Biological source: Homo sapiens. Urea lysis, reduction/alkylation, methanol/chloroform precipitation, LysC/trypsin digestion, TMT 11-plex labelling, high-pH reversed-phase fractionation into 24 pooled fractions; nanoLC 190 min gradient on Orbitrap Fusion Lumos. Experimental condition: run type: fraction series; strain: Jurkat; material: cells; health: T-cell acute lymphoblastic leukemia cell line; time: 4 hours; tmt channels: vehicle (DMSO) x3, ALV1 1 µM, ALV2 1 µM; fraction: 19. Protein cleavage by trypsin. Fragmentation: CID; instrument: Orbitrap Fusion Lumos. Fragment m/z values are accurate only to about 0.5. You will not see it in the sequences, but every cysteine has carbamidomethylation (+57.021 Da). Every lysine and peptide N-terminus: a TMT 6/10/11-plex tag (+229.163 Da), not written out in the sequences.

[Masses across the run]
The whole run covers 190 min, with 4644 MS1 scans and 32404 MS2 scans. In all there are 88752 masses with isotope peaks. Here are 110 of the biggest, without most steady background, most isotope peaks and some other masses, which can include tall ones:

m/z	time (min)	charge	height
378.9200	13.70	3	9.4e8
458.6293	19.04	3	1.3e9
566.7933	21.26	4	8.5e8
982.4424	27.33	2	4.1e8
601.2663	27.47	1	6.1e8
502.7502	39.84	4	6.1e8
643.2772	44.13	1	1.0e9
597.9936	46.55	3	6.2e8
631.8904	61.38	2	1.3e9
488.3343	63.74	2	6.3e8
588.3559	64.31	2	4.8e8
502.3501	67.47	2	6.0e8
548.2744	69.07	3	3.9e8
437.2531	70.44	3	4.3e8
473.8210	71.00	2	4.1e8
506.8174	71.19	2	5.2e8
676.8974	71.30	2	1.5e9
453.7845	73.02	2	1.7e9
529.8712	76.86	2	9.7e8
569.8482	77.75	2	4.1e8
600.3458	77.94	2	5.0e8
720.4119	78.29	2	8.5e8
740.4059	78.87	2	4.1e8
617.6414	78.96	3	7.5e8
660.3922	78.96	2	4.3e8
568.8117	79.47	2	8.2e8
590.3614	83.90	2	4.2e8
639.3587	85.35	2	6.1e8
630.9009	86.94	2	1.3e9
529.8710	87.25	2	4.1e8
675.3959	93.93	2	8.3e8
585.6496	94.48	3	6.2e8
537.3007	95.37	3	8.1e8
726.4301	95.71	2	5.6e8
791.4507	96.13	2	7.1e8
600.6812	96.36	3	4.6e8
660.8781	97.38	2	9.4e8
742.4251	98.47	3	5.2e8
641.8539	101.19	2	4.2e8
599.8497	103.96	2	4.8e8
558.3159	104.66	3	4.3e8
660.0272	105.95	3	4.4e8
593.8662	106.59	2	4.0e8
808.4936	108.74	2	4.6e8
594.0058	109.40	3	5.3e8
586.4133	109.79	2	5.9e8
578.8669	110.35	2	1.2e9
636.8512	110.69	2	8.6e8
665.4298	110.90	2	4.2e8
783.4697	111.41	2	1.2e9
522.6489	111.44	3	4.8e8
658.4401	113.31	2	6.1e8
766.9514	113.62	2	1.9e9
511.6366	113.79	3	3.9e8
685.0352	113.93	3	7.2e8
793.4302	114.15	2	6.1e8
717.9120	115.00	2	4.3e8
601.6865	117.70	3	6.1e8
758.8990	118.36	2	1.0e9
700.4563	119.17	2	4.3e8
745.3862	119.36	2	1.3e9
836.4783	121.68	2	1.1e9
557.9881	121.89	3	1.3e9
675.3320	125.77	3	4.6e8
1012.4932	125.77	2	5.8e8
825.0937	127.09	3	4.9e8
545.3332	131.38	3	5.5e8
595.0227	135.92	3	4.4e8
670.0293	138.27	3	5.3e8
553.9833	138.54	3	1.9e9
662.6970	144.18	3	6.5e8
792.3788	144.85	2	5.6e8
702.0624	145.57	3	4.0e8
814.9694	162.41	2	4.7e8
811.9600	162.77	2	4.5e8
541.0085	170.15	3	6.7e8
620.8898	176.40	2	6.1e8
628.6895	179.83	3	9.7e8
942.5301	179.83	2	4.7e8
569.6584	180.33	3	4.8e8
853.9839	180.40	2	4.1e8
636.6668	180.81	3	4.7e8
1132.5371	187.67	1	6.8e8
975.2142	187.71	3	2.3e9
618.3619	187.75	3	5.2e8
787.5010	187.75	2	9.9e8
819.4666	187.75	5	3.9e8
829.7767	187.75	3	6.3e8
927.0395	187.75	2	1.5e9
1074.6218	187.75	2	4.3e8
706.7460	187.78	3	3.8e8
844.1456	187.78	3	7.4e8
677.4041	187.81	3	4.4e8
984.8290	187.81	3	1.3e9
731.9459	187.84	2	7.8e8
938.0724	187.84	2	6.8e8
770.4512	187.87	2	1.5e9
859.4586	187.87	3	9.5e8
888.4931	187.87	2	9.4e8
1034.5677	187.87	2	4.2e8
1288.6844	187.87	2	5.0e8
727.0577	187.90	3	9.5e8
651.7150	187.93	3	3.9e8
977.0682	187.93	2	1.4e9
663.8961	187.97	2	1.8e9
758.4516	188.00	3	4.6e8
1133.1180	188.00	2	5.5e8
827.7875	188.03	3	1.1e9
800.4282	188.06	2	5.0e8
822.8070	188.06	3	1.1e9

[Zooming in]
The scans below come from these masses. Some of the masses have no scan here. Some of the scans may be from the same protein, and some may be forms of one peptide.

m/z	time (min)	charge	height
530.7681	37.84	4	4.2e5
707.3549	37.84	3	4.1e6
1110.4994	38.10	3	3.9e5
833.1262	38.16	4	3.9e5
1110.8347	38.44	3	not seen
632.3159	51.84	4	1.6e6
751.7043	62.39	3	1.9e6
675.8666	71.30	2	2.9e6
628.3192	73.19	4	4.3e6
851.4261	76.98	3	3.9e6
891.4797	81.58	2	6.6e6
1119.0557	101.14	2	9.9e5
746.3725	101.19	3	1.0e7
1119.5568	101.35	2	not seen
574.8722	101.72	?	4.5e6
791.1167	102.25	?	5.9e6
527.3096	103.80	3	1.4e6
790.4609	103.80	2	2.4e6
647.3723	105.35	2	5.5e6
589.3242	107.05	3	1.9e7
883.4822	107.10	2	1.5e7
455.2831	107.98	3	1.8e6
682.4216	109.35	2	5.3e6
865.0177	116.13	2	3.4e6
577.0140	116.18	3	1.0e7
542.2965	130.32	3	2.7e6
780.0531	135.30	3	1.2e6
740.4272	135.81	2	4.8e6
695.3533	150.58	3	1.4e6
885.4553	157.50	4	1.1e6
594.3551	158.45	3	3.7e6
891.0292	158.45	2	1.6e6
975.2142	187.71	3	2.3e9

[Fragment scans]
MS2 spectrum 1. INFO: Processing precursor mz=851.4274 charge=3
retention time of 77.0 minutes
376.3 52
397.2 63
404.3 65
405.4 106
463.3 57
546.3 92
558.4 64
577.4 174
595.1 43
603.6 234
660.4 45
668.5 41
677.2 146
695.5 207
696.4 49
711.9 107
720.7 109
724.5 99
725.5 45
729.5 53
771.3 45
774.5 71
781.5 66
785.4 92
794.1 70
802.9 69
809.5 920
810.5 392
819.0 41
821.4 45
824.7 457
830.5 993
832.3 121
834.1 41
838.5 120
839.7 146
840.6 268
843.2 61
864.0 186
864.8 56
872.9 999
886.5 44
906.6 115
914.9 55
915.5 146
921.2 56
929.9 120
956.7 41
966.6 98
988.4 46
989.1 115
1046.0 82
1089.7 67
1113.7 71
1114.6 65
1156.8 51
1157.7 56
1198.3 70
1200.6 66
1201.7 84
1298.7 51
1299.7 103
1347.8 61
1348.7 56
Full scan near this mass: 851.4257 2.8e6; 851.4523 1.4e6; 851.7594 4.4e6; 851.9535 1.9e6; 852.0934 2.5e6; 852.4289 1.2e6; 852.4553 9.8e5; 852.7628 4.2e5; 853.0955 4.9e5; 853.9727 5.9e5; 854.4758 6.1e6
Peptide call: NLTHNPPSDFSFQNM[+15.9949]NSK, 99%
Peak labels:
376.3,y1
405.4,b5^2
463.3,y2
558.4,b3
577.4,y3
603.6,b9^2
677.2,b10^2
695.5,b4
696.4,b4 13C
720.7,b11^2
724.5,y4
725.5,y4 13C
781.5,a5
794.1,b12^2
809.5,b5
810.5,b5 13C
838.5,y5
872.9,y13^2
906.6,b6
929.9,y14^2
966.6,y6
1046.0,b16^2
1113.7,y7
1200.6,y8
1347.8,y9
1348.7,y9 13C

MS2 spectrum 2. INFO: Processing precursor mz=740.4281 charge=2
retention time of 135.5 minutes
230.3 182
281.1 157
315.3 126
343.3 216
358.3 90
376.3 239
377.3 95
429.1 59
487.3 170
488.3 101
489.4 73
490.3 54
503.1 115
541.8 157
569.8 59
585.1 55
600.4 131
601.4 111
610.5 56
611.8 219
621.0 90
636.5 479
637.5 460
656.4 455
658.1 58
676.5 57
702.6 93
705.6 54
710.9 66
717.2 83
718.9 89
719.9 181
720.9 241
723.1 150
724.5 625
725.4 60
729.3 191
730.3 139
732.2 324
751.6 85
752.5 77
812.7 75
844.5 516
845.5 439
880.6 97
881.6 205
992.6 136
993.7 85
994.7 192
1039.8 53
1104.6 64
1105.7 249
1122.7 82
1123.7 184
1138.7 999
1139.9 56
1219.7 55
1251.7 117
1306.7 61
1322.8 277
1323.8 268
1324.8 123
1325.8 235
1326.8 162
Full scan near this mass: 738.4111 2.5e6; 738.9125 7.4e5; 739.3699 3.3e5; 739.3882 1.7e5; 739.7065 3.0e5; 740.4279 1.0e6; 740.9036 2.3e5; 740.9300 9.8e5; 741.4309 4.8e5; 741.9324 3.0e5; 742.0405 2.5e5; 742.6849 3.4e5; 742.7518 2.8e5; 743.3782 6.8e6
Peptide call: QELEDFIK, 99%
Peak labels:
358.3,b1
376.3,y1
487.3,b2
600.4,b3
636.5,y3
729.3,b4
751.6,y4
844.5,b5
880.6,y5
1105.7,y7-17
1122.7,y7

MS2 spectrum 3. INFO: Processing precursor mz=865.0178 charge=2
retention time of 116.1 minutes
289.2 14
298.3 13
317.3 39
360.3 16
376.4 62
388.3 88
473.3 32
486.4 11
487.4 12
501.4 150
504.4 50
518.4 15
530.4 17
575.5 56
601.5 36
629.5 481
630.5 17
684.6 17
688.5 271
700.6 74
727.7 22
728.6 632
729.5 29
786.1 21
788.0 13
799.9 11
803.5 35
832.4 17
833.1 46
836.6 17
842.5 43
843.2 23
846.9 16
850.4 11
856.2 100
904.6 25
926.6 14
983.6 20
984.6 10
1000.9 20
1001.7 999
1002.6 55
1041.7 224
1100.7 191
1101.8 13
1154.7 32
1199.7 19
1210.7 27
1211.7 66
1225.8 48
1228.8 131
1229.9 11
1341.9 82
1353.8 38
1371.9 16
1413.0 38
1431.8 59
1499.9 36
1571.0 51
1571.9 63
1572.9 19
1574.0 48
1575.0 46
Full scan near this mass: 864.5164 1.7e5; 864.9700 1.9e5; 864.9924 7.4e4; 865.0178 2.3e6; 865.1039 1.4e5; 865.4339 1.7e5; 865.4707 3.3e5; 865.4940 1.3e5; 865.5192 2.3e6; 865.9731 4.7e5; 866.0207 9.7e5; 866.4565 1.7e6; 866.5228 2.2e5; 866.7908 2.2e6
Peptide call: SAIQVPTDLAQK, 99%
Peak labels:
317.3,b1
360.3,a2
376.4,y1
388.3,b2
473.3,a3
486.4,y2-18
501.4,b3
504.4,y2
575.5,y3
601.5,a4
629.5,b4
630.5,b4 13C
688.5,y4
700.6,a5
728.6,b5
729.5,b5 13C
803.5,y5
856.2,prec-18^2
904.6,y6
926.6,b7
983.6,y7-18
1001.7,y7
1002.6,y7 13C
1041.7,b8
1100.7,y8
1101.8,y8 13C
1154.7,b9
1210.7,y9-18
1211.7,y9-17
1225.8,b10
1228.8,y9
1229.9,y9 13C
1341.9,y10
1353.8,b11
1413.0,y11

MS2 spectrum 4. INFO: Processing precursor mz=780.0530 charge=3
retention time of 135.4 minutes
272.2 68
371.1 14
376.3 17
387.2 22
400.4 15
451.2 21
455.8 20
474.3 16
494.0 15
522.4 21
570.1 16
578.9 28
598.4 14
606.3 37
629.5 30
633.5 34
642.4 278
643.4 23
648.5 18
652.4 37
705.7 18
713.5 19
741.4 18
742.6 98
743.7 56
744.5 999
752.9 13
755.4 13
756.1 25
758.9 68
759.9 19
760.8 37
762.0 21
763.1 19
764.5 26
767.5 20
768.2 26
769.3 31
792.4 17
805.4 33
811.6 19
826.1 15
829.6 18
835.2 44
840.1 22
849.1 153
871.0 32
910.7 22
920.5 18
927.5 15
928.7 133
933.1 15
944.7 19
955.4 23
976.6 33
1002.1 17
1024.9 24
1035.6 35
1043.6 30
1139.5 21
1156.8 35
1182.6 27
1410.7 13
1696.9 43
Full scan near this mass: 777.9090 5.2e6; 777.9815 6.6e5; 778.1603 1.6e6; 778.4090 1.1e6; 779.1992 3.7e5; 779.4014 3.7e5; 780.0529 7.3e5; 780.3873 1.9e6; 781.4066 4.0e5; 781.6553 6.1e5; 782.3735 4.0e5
Peptide call: AVTQISVDLM[+15.9949]DDYPASDPR, 99%
Peak labels:
272.2,y2
387.2,y3
400.4,b2
474.3,y4
522.4,b8^2
578.9,b9^2
629.5,b4
642.4,y6
643.4,y6 13C
652.4,b10^2
742.6,b5
743.7,b5 13C
805.4,y7
829.6,b6
840.1,b13-18^2
849.1,b13^2
920.5,y8
928.7,b7
976.6,b16^2
1035.6,y9
1043.6,b8
1156.8,b9
1182.6,y10
1410.7,y12
1696.9,b13

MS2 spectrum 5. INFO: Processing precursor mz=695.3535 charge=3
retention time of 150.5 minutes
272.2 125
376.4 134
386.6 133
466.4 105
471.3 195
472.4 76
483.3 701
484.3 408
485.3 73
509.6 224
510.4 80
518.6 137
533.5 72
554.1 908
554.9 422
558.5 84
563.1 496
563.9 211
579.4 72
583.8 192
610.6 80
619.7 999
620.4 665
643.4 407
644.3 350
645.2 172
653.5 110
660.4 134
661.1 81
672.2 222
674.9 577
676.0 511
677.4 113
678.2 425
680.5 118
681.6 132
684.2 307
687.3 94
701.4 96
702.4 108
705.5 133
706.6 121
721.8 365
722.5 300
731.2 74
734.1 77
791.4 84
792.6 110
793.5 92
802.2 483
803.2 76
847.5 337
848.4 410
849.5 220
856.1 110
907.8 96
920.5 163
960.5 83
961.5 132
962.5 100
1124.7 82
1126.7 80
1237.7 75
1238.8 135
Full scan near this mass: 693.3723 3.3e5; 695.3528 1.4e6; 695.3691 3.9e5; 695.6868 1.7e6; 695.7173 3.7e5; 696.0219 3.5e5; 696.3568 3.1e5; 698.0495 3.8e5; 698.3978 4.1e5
Peptide call: GAISFSSSSALFGCPNPR, 90%
Peak labels:
272.2,y2
466.4,y4-17
471.3,b3
472.4,b3 13C
483.3,y4
518.6,b9-18^2
554.1,b10-18^2
558.5,b4
563.1,b10^2
610.6,b11-18^2
619.7,b11^2
643.4,y5
681.6,y13-18^2
684.2,b12-18^2
705.5,b5
721.8,b13^2
792.6,b6
847.5,y7
960.5,y8
1124.7,b10
1237.7,b11

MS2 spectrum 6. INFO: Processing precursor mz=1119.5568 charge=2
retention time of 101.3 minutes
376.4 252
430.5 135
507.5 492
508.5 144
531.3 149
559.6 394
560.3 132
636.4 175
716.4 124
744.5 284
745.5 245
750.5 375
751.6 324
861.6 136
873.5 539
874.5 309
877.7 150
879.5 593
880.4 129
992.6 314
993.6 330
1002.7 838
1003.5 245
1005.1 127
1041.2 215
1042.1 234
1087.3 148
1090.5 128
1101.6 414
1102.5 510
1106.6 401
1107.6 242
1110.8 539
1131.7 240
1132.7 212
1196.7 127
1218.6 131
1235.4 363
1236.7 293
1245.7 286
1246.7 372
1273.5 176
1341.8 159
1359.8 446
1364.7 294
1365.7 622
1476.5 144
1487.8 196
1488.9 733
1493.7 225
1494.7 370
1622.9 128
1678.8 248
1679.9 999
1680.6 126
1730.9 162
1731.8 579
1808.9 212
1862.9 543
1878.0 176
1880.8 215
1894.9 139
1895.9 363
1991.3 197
Peptide call: LSEGQEEENLENEMK with an M+1 precursor, 85% or LSEGQEEEN[+0.9840]LENEMK, 15%
Peak labels, assuming the first:
376.4,y1
430.5,b2
507.5,y2
508.5,y2 13C
531.3,a3
559.6,b3
636.4,y3
716.4,a5
744.5,b5
750.5,y4
861.6,y5-18
873.5,b6
874.5,b6 13C
879.5,y5
880.4,y5 13C
992.6,y6
1002.7,b7
1003.5,b7 13C
1106.6,y7
1107.6,y7 13C
1131.7,b8
1132.7,b8 13C
1218.6,y8-17
1245.7,b9
1341.8,b10-17
1364.7,y9
1487.8,b11
1493.7,y10
1678.8,y12
1730.9,b13
1894.9,y14

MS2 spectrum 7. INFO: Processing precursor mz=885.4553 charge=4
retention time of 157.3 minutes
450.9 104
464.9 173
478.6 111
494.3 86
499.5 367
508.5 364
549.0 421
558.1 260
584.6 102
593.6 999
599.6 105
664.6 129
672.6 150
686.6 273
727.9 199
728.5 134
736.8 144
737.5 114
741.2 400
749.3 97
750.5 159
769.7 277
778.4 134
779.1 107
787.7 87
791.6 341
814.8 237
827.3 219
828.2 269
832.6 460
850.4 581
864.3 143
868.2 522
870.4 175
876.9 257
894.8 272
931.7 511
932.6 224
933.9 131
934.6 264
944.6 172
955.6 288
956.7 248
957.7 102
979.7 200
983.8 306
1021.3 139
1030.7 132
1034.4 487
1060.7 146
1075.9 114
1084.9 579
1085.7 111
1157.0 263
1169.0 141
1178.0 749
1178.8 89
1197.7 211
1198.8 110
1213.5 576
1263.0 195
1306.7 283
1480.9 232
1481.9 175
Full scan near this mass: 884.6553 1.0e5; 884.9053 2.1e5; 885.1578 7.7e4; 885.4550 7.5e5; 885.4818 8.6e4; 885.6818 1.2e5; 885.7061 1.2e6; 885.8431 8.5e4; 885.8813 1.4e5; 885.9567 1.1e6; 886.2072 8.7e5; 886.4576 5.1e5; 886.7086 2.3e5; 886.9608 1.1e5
Peptide call: VACGSSHSVAWTTVDVATPSVHEPVLFQTAR, 99%
Peak labels:
464.9,b7^2
508.5,b8^2
558.1,b9^2
593.6,b10^2
736.8,b12^2
741.2,y13^2
787.7,b13^2
791.6,y14^2 or b6
827.3,y15^2 or b22^3
870.4,b23^3
876.9,y16^2
894.8,b15^2
931.7,y8
932.6,y8 13C
933.9,y17^2
979.7,b17^2
983.8,y18^2
1034.4,y19^2
1060.7,y9
1084.9,y20^2
1178.0,y21^2
1197.7,y10
1198.8,y10 13C
1213.5,y22^2
1263.0,y23^2
1306.7,y24^2
1480.9,y13
1481.9,y13 13C

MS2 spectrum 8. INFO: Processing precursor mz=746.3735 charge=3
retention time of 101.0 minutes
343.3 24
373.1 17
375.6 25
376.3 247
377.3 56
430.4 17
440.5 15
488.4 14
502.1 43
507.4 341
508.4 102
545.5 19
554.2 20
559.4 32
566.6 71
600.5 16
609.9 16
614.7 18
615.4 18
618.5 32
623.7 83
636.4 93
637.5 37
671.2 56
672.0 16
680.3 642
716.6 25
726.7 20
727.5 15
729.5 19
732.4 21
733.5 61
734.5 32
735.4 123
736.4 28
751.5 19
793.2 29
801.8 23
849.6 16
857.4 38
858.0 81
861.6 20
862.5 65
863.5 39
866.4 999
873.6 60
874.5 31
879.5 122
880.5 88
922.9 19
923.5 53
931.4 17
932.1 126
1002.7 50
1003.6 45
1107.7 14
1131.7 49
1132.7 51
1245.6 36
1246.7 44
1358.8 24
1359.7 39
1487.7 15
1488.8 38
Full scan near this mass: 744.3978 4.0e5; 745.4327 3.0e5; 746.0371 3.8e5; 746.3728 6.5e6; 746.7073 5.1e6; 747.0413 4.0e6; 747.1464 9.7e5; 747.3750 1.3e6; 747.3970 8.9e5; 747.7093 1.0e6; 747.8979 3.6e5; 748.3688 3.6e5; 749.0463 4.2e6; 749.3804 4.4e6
Peptide call: LSEGQEEENLENEMK, 99%
Peak labels:
343.3,b1
376.3,y1
377.3,y1 13C
430.4,b2
502.1,b7^2
507.4,y2
508.4,y2 13C
559.4,b3
623.7,b9^2
636.4,y3
637.5,y3 13C
680.3,b10^2
716.6,a5
732.4,y4-18
733.5,y4-17
734.5,y4-17 13C
735.4,b11-18^2
862.5,y5-17
863.5,y5-17 13C
873.6,b6
874.5,b6 13C
879.5,y5
880.5,y5 13C
1002.7,b7
1131.7,b8
1245.6,b9
1358.8,b10
1487.7,b11

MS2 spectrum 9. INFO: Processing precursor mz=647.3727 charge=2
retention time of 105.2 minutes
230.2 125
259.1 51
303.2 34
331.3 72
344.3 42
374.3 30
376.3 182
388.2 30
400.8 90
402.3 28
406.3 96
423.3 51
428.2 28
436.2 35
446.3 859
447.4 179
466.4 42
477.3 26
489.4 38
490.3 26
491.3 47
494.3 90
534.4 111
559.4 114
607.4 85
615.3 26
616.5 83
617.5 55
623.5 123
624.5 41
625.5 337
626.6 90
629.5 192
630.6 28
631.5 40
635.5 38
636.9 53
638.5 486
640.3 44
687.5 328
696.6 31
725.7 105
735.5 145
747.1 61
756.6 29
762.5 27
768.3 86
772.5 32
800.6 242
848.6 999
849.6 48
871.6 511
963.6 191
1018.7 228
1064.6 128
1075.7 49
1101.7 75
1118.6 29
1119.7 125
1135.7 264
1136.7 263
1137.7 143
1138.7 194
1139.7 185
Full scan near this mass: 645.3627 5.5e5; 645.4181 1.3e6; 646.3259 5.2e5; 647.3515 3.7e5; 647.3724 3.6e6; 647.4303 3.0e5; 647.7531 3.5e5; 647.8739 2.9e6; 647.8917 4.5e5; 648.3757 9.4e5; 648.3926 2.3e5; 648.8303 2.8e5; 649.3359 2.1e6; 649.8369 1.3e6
Peptide call: TDIQLAFTR, 99%
Peak labels:
259.1,y2-17
303.2,a1
331.3,b1
406.3,y3-17
423.3,y3
428.2,b2-18
446.3,b2
447.4,b2 13C
477.3,y4-17
494.3,y4
559.4,b3
607.4,y5
638.5,prec-18^2
687.5,b4
735.5,y6
772.5,a5
800.6,b5
848.6,y7
849.6,y7 13C
871.6,b6
963.6,y8
1018.7,b7
1101.7,b8-18
1119.7,b8

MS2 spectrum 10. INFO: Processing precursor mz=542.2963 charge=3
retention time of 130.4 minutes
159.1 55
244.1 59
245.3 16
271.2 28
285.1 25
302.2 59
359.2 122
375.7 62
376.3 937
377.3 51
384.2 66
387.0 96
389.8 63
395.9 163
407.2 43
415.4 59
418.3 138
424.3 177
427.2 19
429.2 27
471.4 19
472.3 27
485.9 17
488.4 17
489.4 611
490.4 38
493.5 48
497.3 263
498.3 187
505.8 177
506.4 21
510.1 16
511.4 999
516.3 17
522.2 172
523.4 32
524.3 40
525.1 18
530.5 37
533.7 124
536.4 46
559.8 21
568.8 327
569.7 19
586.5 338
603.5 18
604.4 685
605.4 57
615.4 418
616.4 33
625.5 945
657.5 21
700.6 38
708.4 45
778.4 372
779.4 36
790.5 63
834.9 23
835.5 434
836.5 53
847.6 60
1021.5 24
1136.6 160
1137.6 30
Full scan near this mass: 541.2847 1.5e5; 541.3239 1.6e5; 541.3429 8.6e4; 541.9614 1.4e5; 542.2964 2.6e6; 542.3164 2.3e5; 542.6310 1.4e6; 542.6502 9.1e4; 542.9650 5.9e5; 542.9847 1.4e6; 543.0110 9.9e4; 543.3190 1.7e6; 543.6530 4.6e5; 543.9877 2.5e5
Peptide call: GN[+0.9840]GGVYGWDLK, 90%
Peak labels:
159.1,imm(W)
376.3,y1
377.3,y1 13C
384.2,b2-18
389.8,b6^2
395.9,y4^2
415.4,y5-18^2
418.3,b7^2
424.3,y5^2
471.4,y2-18
489.4,y2
490.4,y2 13C
505.8,y6^2
511.4,b8^2
559.8,b9-18^2
568.8,b9^2
604.4,y3
605.4,y3 13C
615.4,b5
625.5,b10^2
778.4,b6
779.4,b6 13C
790.5,y4
835.5,b7
836.5,b7 13C
847.6,y5
1021.5,b8
1136.6,b9
1137.6,b9 13C

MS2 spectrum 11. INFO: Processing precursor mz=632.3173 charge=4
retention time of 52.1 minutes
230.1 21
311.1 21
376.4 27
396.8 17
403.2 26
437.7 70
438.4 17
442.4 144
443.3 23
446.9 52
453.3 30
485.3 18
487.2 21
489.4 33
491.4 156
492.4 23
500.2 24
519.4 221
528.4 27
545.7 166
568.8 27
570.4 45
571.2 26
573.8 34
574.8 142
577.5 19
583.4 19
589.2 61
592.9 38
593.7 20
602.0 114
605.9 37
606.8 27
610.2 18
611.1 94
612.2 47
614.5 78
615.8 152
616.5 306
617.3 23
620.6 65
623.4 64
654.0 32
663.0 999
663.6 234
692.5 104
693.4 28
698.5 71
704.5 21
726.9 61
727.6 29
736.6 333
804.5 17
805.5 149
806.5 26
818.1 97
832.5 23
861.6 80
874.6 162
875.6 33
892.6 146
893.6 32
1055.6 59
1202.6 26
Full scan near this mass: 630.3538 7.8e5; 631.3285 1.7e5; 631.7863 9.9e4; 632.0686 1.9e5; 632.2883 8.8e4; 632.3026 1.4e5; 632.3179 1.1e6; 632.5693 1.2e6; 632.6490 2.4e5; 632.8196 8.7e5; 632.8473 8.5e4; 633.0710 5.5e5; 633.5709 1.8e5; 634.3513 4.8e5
Peptide call: YPSDISYM[+15.9949]PSYHAHQQK, 99%
Peak labels:
376.4,y1
442.4,y9^3
489.4,y6^2
491.4,y10^3
545.7,y11^3
574.8,y12^3
592.9,b8-18^2
602.0,b8^2
663.0,y9^2
692.5,b4
693.4,b4 13C
736.6,y10^2
805.5,b5
806.5,b5 13C
818.1,y11^2
861.6,y12^2
874.6,b6-18
875.6,b6-18 13C
892.6,b6
893.6,b6 13C
1055.6,b7
1202.6,b8

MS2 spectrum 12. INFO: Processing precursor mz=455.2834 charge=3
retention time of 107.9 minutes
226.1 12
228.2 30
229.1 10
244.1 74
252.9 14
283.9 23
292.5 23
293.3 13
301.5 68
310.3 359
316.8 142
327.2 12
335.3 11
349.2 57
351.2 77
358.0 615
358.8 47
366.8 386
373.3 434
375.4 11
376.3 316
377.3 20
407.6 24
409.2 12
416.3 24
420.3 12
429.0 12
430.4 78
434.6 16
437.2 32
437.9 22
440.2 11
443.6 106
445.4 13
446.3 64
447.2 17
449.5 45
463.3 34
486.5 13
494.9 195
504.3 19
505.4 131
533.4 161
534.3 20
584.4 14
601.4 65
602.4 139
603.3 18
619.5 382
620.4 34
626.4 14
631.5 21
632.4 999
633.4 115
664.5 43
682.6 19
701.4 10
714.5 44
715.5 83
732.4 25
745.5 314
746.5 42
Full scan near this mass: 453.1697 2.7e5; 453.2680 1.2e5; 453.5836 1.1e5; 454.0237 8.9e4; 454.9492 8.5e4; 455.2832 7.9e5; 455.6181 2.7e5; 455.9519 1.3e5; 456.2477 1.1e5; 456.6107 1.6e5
Peptide call: IEFLQQK, 99%
Peak labels:
316.8,y3^2
358.0,b4-18^2
366.8,b4^2
373.3,y4^2
376.3,y1
377.3,y1 13C
494.9,b6^2
601.4,b3-18
602.4,b3-17
603.3,b3-17 13C
619.5,b3
620.4,b3 13C
632.4,y3
633.4,y3 13C
714.5,b4-18
732.4,b4
745.5,y4
746.5,y4 13C

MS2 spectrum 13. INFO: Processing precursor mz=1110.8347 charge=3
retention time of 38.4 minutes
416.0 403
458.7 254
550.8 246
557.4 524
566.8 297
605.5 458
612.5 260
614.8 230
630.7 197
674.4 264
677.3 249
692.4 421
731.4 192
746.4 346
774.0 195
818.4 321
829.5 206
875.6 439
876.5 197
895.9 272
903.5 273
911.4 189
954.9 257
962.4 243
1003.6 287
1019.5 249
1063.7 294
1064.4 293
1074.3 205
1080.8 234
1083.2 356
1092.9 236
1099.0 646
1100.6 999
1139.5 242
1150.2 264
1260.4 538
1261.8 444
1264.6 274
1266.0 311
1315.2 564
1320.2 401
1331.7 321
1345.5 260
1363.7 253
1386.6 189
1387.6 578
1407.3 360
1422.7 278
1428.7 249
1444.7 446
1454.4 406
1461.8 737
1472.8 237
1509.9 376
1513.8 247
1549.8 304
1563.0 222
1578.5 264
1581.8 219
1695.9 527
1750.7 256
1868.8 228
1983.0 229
Peptide call: DVLSCTGTSNSASAN[+0.9840]SSGGSCPSSHSSLTER, 55% or DVLSCTGTSNSASANSSGGSCPSSHSSLTER with an M+1 precursor, 35%
Peak labels, assuming the first:
550.8,y10^2
557.4,b3
605.5,y5
674.4,y6-18 or y12^2
692.4,y6
731.4,y14^2
818.4,y16^2
829.5,y7
911.4,y18^2
954.9,y19^2 or b18-18^2
1003.6,y9
1063.7,b8
1100.6,y10
1260.4,y11
1320.2,b25^2
1363.7,b26^2
1386.6,y13-18
1387.6,y28^2
1407.3,b27^2
1422.7,b12
1461.8,y14
1509.9,b13
1695.9,b15
1750.7,y17

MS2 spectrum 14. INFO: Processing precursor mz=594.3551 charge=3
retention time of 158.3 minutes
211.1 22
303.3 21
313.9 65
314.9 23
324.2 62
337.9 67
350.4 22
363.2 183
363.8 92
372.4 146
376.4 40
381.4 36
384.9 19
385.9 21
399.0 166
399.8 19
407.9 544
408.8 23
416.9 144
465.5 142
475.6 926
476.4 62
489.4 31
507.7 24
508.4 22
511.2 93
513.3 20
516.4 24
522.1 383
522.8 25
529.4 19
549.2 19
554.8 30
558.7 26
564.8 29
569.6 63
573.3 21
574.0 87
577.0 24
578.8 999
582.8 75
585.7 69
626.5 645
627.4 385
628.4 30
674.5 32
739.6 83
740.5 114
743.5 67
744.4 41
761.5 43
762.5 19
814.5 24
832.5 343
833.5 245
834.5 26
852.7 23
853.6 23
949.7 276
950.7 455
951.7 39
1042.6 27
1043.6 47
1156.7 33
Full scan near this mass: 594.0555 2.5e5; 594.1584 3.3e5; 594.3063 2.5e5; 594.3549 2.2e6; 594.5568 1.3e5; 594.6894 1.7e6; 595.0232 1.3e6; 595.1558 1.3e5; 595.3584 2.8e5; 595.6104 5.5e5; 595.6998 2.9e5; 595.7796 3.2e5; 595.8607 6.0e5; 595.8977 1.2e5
Peptide call: SAQGTSAPLLPLLQR, 99%
Peak labels:
303.3,y2
313.9,y5^2
407.9,b7-18^2
416.9,b7^2
465.5,b8^2
475.6,y8^2
511.2,y9^2
516.4,b3
522.1,b9^2
529.4,y4
573.3,b4
578.8,b10^2
626.5,y5
674.5,b5
739.6,y6
743.5,b6-18
761.5,b6
762.5,b6 13C
814.5,b7-18
832.5,b7
852.7,y7
949.7,y8
1042.6,b9

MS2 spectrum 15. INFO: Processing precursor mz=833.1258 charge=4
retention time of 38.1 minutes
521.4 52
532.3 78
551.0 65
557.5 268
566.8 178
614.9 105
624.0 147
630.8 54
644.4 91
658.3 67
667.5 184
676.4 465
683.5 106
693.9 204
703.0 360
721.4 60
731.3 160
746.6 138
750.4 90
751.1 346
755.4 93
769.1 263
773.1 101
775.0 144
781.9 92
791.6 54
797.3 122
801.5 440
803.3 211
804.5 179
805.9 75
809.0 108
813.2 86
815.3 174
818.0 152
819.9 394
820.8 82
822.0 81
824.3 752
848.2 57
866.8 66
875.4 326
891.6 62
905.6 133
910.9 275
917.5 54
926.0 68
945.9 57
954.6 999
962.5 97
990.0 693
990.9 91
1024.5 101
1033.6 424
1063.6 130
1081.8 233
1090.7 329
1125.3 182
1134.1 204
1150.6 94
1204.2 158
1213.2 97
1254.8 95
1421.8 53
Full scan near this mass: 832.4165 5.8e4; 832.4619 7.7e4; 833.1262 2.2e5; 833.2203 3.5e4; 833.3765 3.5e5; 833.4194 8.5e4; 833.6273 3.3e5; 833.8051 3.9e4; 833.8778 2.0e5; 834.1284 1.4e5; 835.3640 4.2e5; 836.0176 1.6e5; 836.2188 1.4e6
Peptide call: DVLSCTGTSNSASANSSGGSCPSSHSSLTER, 99%
Peak labels:
532.3,b8^2
551.0,y10^2
557.5,b3
644.4,b4
676.4,b11^2
703.0,y13^2
731.3,y14^2
775.0,y15^2
848.2,b15^2
875.4,y17^2
891.6,b16^2
905.6,b6
910.9,y18^2
926.0,b17-18^2
954.6,y19^2
962.5,b7
990.0,y20^2
1033.6,y21^2
1063.6,b8
1090.7,y22^2
1134.1,y23^2
1150.6,b9
1213.2,y25^2

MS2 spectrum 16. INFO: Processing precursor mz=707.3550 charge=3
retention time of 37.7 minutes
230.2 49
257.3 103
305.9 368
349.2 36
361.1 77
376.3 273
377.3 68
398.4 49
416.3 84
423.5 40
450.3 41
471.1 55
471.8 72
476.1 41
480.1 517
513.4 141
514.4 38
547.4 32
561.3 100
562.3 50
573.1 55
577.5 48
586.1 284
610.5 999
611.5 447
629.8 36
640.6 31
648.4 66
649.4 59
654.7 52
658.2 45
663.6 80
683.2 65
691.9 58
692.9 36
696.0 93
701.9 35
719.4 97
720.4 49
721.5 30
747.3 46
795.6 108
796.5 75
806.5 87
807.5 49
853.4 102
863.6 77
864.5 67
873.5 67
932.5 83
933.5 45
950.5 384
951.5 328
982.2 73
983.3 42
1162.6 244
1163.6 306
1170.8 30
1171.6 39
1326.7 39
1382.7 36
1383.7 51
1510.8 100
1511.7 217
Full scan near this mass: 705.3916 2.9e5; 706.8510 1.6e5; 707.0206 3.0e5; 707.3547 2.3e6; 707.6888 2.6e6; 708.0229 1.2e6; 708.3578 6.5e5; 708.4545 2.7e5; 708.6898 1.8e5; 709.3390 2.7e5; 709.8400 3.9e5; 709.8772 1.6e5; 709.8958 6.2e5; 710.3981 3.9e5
Peptide call: ADMTASGSPDYGQPHK, 99%
Peak labels:
257.3,y2^2
305.9,y3^2
376.3,y1
377.3,y1 13C
416.3,b2
480.1,y6^2
513.4,y2
514.4,y2 13C
547.4,b3
586.1,y8^2
610.5,y3
611.5,y3 13C
648.4,b4
658.2,y10^2
663.6,b11^2
691.9,b12^2
719.4,b5
720.4,b5 13C
795.6,y5
806.5,b6
807.5,b6 13C
853.4,y14^2
863.6,b7
932.5,b8-18
933.5,b8-18 13C
950.5,b8
1162.6,b10
1170.8,y8
1382.7,b12
1383.7,y11-18
1510.8,b13

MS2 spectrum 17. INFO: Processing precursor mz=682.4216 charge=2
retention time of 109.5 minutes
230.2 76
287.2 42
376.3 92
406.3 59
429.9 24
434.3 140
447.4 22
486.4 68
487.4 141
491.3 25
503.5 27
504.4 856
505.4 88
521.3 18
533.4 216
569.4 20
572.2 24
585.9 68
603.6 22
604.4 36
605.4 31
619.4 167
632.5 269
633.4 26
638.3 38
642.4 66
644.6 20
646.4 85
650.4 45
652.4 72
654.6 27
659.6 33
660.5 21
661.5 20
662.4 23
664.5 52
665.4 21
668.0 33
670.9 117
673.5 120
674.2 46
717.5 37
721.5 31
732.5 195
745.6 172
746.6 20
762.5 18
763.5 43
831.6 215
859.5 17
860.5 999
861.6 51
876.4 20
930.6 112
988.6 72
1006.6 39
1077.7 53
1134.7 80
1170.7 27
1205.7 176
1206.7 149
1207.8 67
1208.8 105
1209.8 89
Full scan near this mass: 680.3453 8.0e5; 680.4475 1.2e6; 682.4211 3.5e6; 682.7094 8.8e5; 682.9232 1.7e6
Same neutral mass as scan 12, in a different charge state, but 2 min later. The peaks in common include that scan's b3, b4, y1, y3 and y4.
Peptide call: IEFLQQK, 80%
Peak labels:
376.3,y1
486.4,y2-18
487.4,y2-17
504.4,y2
505.4,y2 13C
619.4,b3
632.5,y3
633.4,y3 13C
673.5,prec-18^2
732.5,b4
745.6,y4
746.6,y4 13C
860.5,b5
861.6,b5 13C
988.6,b6

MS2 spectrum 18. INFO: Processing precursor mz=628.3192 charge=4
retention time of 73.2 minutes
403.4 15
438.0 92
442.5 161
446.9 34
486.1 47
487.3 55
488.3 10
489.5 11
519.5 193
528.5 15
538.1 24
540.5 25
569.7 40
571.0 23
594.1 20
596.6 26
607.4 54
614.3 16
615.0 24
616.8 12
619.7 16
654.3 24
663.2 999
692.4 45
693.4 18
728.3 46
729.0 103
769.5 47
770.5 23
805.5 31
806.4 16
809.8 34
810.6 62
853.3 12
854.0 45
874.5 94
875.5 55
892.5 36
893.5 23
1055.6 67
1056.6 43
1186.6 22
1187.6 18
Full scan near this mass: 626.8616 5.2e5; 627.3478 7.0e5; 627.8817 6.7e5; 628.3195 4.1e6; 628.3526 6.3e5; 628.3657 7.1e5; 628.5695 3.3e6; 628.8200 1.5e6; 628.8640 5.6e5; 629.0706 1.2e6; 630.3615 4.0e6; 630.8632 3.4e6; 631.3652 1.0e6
Compared with scan 11, this peptide measures about 15.99 Da lighter. The peaks in common include that scan's b4, b5, b6, b7, y9^2 and y9^3. Shifted by that mass, divided by the ion's charge: scan 11's b8 to 1186.6, y10^2 to 728.3.
Peptide call: YPSDISYMPSYHAHQQK, 99%
Peak labels:
438.0,b6-18^2
442.5,y9^3
487.3,y2-17
488.3,y2-17 13C
519.5,b7-18^2
663.2,y9^2
692.4,b4
693.4,b4 13C
728.3,y10^2
769.5,y4
770.5,y4 13C
805.5,b5
806.4,b5 13C
874.5,b6-18
875.5,b6-18 13C
892.5,b6
893.5,b6 13C
1055.6,b7
1056.6,b7 13C
1186.6,b8
1187.6,b8 13C

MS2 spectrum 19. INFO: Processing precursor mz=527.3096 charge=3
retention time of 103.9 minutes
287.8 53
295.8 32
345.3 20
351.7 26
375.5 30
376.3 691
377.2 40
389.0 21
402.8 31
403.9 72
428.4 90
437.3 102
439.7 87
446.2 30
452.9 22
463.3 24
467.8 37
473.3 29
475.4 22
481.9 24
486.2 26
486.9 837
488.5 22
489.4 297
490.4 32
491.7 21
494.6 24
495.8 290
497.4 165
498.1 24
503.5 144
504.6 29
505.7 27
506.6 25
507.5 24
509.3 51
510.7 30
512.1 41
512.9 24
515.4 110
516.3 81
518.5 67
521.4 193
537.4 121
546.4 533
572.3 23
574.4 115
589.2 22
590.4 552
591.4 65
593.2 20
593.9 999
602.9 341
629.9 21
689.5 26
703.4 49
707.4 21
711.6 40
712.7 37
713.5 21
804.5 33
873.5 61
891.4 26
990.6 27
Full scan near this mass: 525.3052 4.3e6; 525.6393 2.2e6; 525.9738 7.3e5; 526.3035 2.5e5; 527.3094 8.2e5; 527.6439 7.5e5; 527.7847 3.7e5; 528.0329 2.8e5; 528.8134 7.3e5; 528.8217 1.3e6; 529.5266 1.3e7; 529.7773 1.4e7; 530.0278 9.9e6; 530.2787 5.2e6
Peptide call: MDGAVTSVTIK, 99%
Peak labels:
376.3,y1
377.2,y1 13C
389.0,y5^2
437.3,b7-18^2
439.7,y6^2
486.9,b8-18^2
489.4,y2
490.4,y2 13C
495.8,b8^2
515.4,y8-18^2 or b3-18
521.4,prec-18^3
537.4,b9-18^2
546.4,b9^2
590.4,y3
591.4,y3 13C
593.9,b10-18^2
602.9,b10^2
689.5,y4
703.4,b5
804.5,b6
891.4,b7
990.6,b8

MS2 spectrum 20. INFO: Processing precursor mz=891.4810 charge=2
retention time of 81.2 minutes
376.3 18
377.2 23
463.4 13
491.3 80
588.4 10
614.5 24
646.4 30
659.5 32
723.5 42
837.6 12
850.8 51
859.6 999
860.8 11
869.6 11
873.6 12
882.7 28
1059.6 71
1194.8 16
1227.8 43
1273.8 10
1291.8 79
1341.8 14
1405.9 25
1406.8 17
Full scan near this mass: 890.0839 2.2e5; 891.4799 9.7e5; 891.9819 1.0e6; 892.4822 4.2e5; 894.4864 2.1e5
Peptide call: FNPPTGTDTM[+15.9949]VK, 90%
Peak labels:
376.3,y1
377.2,b1
463.4,a2
491.3,b2
588.4,b3
646.4,y10^2
723.5,y4
882.7,prec-18^2
1059.6,b8
1273.8,y10-18
1291.8,y10
1405.9,y11
1406.8,b11

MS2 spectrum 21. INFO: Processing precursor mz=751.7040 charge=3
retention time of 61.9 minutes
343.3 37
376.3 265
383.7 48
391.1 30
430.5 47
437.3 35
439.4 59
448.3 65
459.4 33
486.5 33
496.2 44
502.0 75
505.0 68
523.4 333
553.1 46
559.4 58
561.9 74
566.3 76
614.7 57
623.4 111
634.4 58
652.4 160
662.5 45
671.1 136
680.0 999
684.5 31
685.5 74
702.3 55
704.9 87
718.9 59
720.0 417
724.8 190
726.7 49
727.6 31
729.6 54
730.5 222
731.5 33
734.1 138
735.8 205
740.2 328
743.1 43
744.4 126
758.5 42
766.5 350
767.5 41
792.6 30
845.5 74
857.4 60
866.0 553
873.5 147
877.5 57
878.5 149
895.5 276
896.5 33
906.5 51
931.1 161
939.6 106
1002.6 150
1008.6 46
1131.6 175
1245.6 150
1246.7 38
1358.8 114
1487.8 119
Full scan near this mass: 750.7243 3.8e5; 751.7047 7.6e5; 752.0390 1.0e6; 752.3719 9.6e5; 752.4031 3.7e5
Compared with scan 8, this peptide measures about 15.99 Da heavier. Recurring here: that scan's b7^2, b8, b9, b9^2, b10, b10^2, b11 and y1. Moved by the same mass: scan 8's y2 to 523.4, y3 to 652.4, y5 to 895.5.
Peptide call: LSEGQEEENLENEM[+15.9949]K, 99%
Peak labels:
343.3,b1
376.3,y1
383.7,y4^2
430.5,b2
448.3,y5^2
502.0,b7^2
505.0,y6^2
523.4,y2
559.4,b3
561.9,y7^2
566.3,b8^2
623.4,b9^2
634.4,y3-18
652.4,y3
671.1,b10-18^2
680.0,b10^2
744.4,b5 or b11^2
766.5,y4
767.5,y4 13C
792.6,b12-18^2
845.5,a6
866.0,b13^2
873.5,b6
877.5,y5-18
878.5,y5-17
895.5,y5
896.5,y5 13C
939.6,b14^2
1002.6,b7
1008.6,y6
1131.6,b8
1245.6,b9
1246.7,b9 13C
1358.8,b10
1487.8,b11

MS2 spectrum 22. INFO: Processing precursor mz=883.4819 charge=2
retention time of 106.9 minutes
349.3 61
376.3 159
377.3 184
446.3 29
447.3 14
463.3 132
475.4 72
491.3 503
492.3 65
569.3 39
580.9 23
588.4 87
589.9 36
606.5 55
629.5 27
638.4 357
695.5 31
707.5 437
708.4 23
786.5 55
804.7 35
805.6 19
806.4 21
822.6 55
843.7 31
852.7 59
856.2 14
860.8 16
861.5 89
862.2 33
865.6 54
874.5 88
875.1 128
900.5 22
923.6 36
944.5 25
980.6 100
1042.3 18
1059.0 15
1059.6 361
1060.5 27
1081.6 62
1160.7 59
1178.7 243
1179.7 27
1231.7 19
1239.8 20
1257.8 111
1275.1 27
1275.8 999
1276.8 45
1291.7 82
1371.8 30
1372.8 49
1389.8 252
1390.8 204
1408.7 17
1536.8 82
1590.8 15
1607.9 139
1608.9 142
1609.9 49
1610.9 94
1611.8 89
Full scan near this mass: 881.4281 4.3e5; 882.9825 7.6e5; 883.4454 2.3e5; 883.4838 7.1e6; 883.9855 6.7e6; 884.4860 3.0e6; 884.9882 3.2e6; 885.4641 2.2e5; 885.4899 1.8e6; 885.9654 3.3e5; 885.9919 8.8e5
Relative to scan 20, the neutral mass is about 16.00 Da lighter. Shared peaks include scan 20's b1, b2, b3, b8 and y1. Moved by the same mass, divided by the ion's charge: that scan's b11 to 1390.8, y4 to 707.5, y10 to 1275.8, y10^2 to 638.4, y11 to 1389.8.
Peptide call: FNPPTGTDTMVK, 99%
Peak labels:
349.3,a1
376.3,y1
377.3,b1
463.3,a2
475.4,y2
491.3,b2
492.3,b2 13C
588.4,b3
589.9,y9^2
606.5,y3
629.5,y10-18^2
638.4,y10^2
695.5,y11^2
707.5,y4
708.4,y4 13C
786.5,b5
822.6,y5
843.7,b6
874.5,prec-18^2
923.6,y6
944.5,b7
980.6,y7
1059.6,b8
1060.5,b8 13C
1081.6,y8
1178.7,y9
1179.7,y9 13C
1257.8,y10-18
1275.8,y10
1276.8,y10 13C
1291.7,b10
1371.8,y11-18
1389.8,y11
1390.8,b11

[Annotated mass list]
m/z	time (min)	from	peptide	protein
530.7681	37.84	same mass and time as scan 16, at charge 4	ADMTASGSPDYGQPHK	FLI1
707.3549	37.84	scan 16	ADMTASGSPDYGQPHK	FLI1
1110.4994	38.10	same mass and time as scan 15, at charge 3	DVLSCTGTSNSASANSSGGSCPSSHSSLTER	NCOA1
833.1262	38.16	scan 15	DVLSCTGTSNSASANSSGGSCPSSHSSLTER	NCOA1
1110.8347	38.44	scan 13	DVLSCTGTSNSASAN[+0.9840]SSGGSCPSSHSSLTER (uncertain)	NCOA1
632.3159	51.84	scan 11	YPSDISYM[+15.9949]PSYHAHQQK	FLI1
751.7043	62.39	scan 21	LSEGQEEENLENEM[+15.9949]K	RABEP1
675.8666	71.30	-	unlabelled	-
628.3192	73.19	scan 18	YPSDISYMPSYHAHQQK	FLI1
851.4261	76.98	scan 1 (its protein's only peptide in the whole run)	NLTHNPPSDFSFQNM[+15.9949]NSK	STK38L (rests on one peptide)
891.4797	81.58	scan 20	FNPPTGTDTM[+15.9949]VK	NUP98
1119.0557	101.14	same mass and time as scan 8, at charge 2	LSEGQEEENLENEMK	RABEP1
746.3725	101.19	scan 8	LSEGQEEENLENEMK	RABEP1
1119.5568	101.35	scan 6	LSEGQEEENLENEMK with an M+1 precursor	RABEP1
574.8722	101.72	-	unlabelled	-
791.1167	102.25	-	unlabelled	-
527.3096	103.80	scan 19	MDGAVTSVTIK	NCOA1
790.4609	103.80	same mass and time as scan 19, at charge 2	MDGAVTSVTIK	NCOA1
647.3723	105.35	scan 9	TDIQLAFTR	HERC2
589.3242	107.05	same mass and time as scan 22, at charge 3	FNPPTGTDTMVK	NUP98
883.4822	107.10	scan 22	FNPPTGTDTMVK	NUP98
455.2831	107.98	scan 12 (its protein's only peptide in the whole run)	IEFLQQK	LRRC9 (rests on one peptide)
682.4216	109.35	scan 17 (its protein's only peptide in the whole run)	IEFLQQK (uncertain)	LRRC9, if the peptide is right (rests on one peptide)
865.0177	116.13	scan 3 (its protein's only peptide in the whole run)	SAIQVPTDLAQK	RAB33B (rests on one peptide)
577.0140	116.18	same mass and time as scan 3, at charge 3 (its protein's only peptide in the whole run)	SAIQVPTDLAQK	RAB33B (rests on one peptide)
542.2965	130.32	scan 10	GN[+0.9840]GGVYGWDLK	DPM1
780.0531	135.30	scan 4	AVTQISVDLM[+15.9949]DDYPASDPR	NUP133
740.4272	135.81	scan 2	QELEDFIK	RABEP1
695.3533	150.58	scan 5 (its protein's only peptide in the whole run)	GAISFSSSSALFGCPNPR	PDE7A (rests on one peptide)
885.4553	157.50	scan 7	VACGSSHSVAWTTVDVATPSVHEPVLFQTAR	HERC2
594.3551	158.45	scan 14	SAQGTSAPLLPLLQR	HERC2
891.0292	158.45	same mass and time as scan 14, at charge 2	SAQGTSAPLLPLLQR	HERC2
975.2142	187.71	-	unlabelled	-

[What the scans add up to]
- Scans 2, 6, 8 and 21: 2 peptides of Rab GTPase-binding effector protein 1 (RABEP1, Q15276). These scans cover residues 161-175 and 579-586 of its 862 residues.
- Scans 7, 9 and 14: 3 peptides of E3 ubiquitin-protein ligase HERC2 (HERC2, O95714). These scans cover residues 21-29, 329-343 and 3314-3344 of its 4834 residues.
- Scans 11, 16 and 18: 2 peptides of Friend leukemia integration 1 transcription factor (FLI1, Q01543). These scans cover residues 32-47 and 381-397 of its 452 residues.
- Scans 13, 15 and 19: 2 peptides of Nuclear receptor coactivator 1 (NCOA1, Q15788). These scans cover residues 656-686 and 836-846 of its 1441 residues.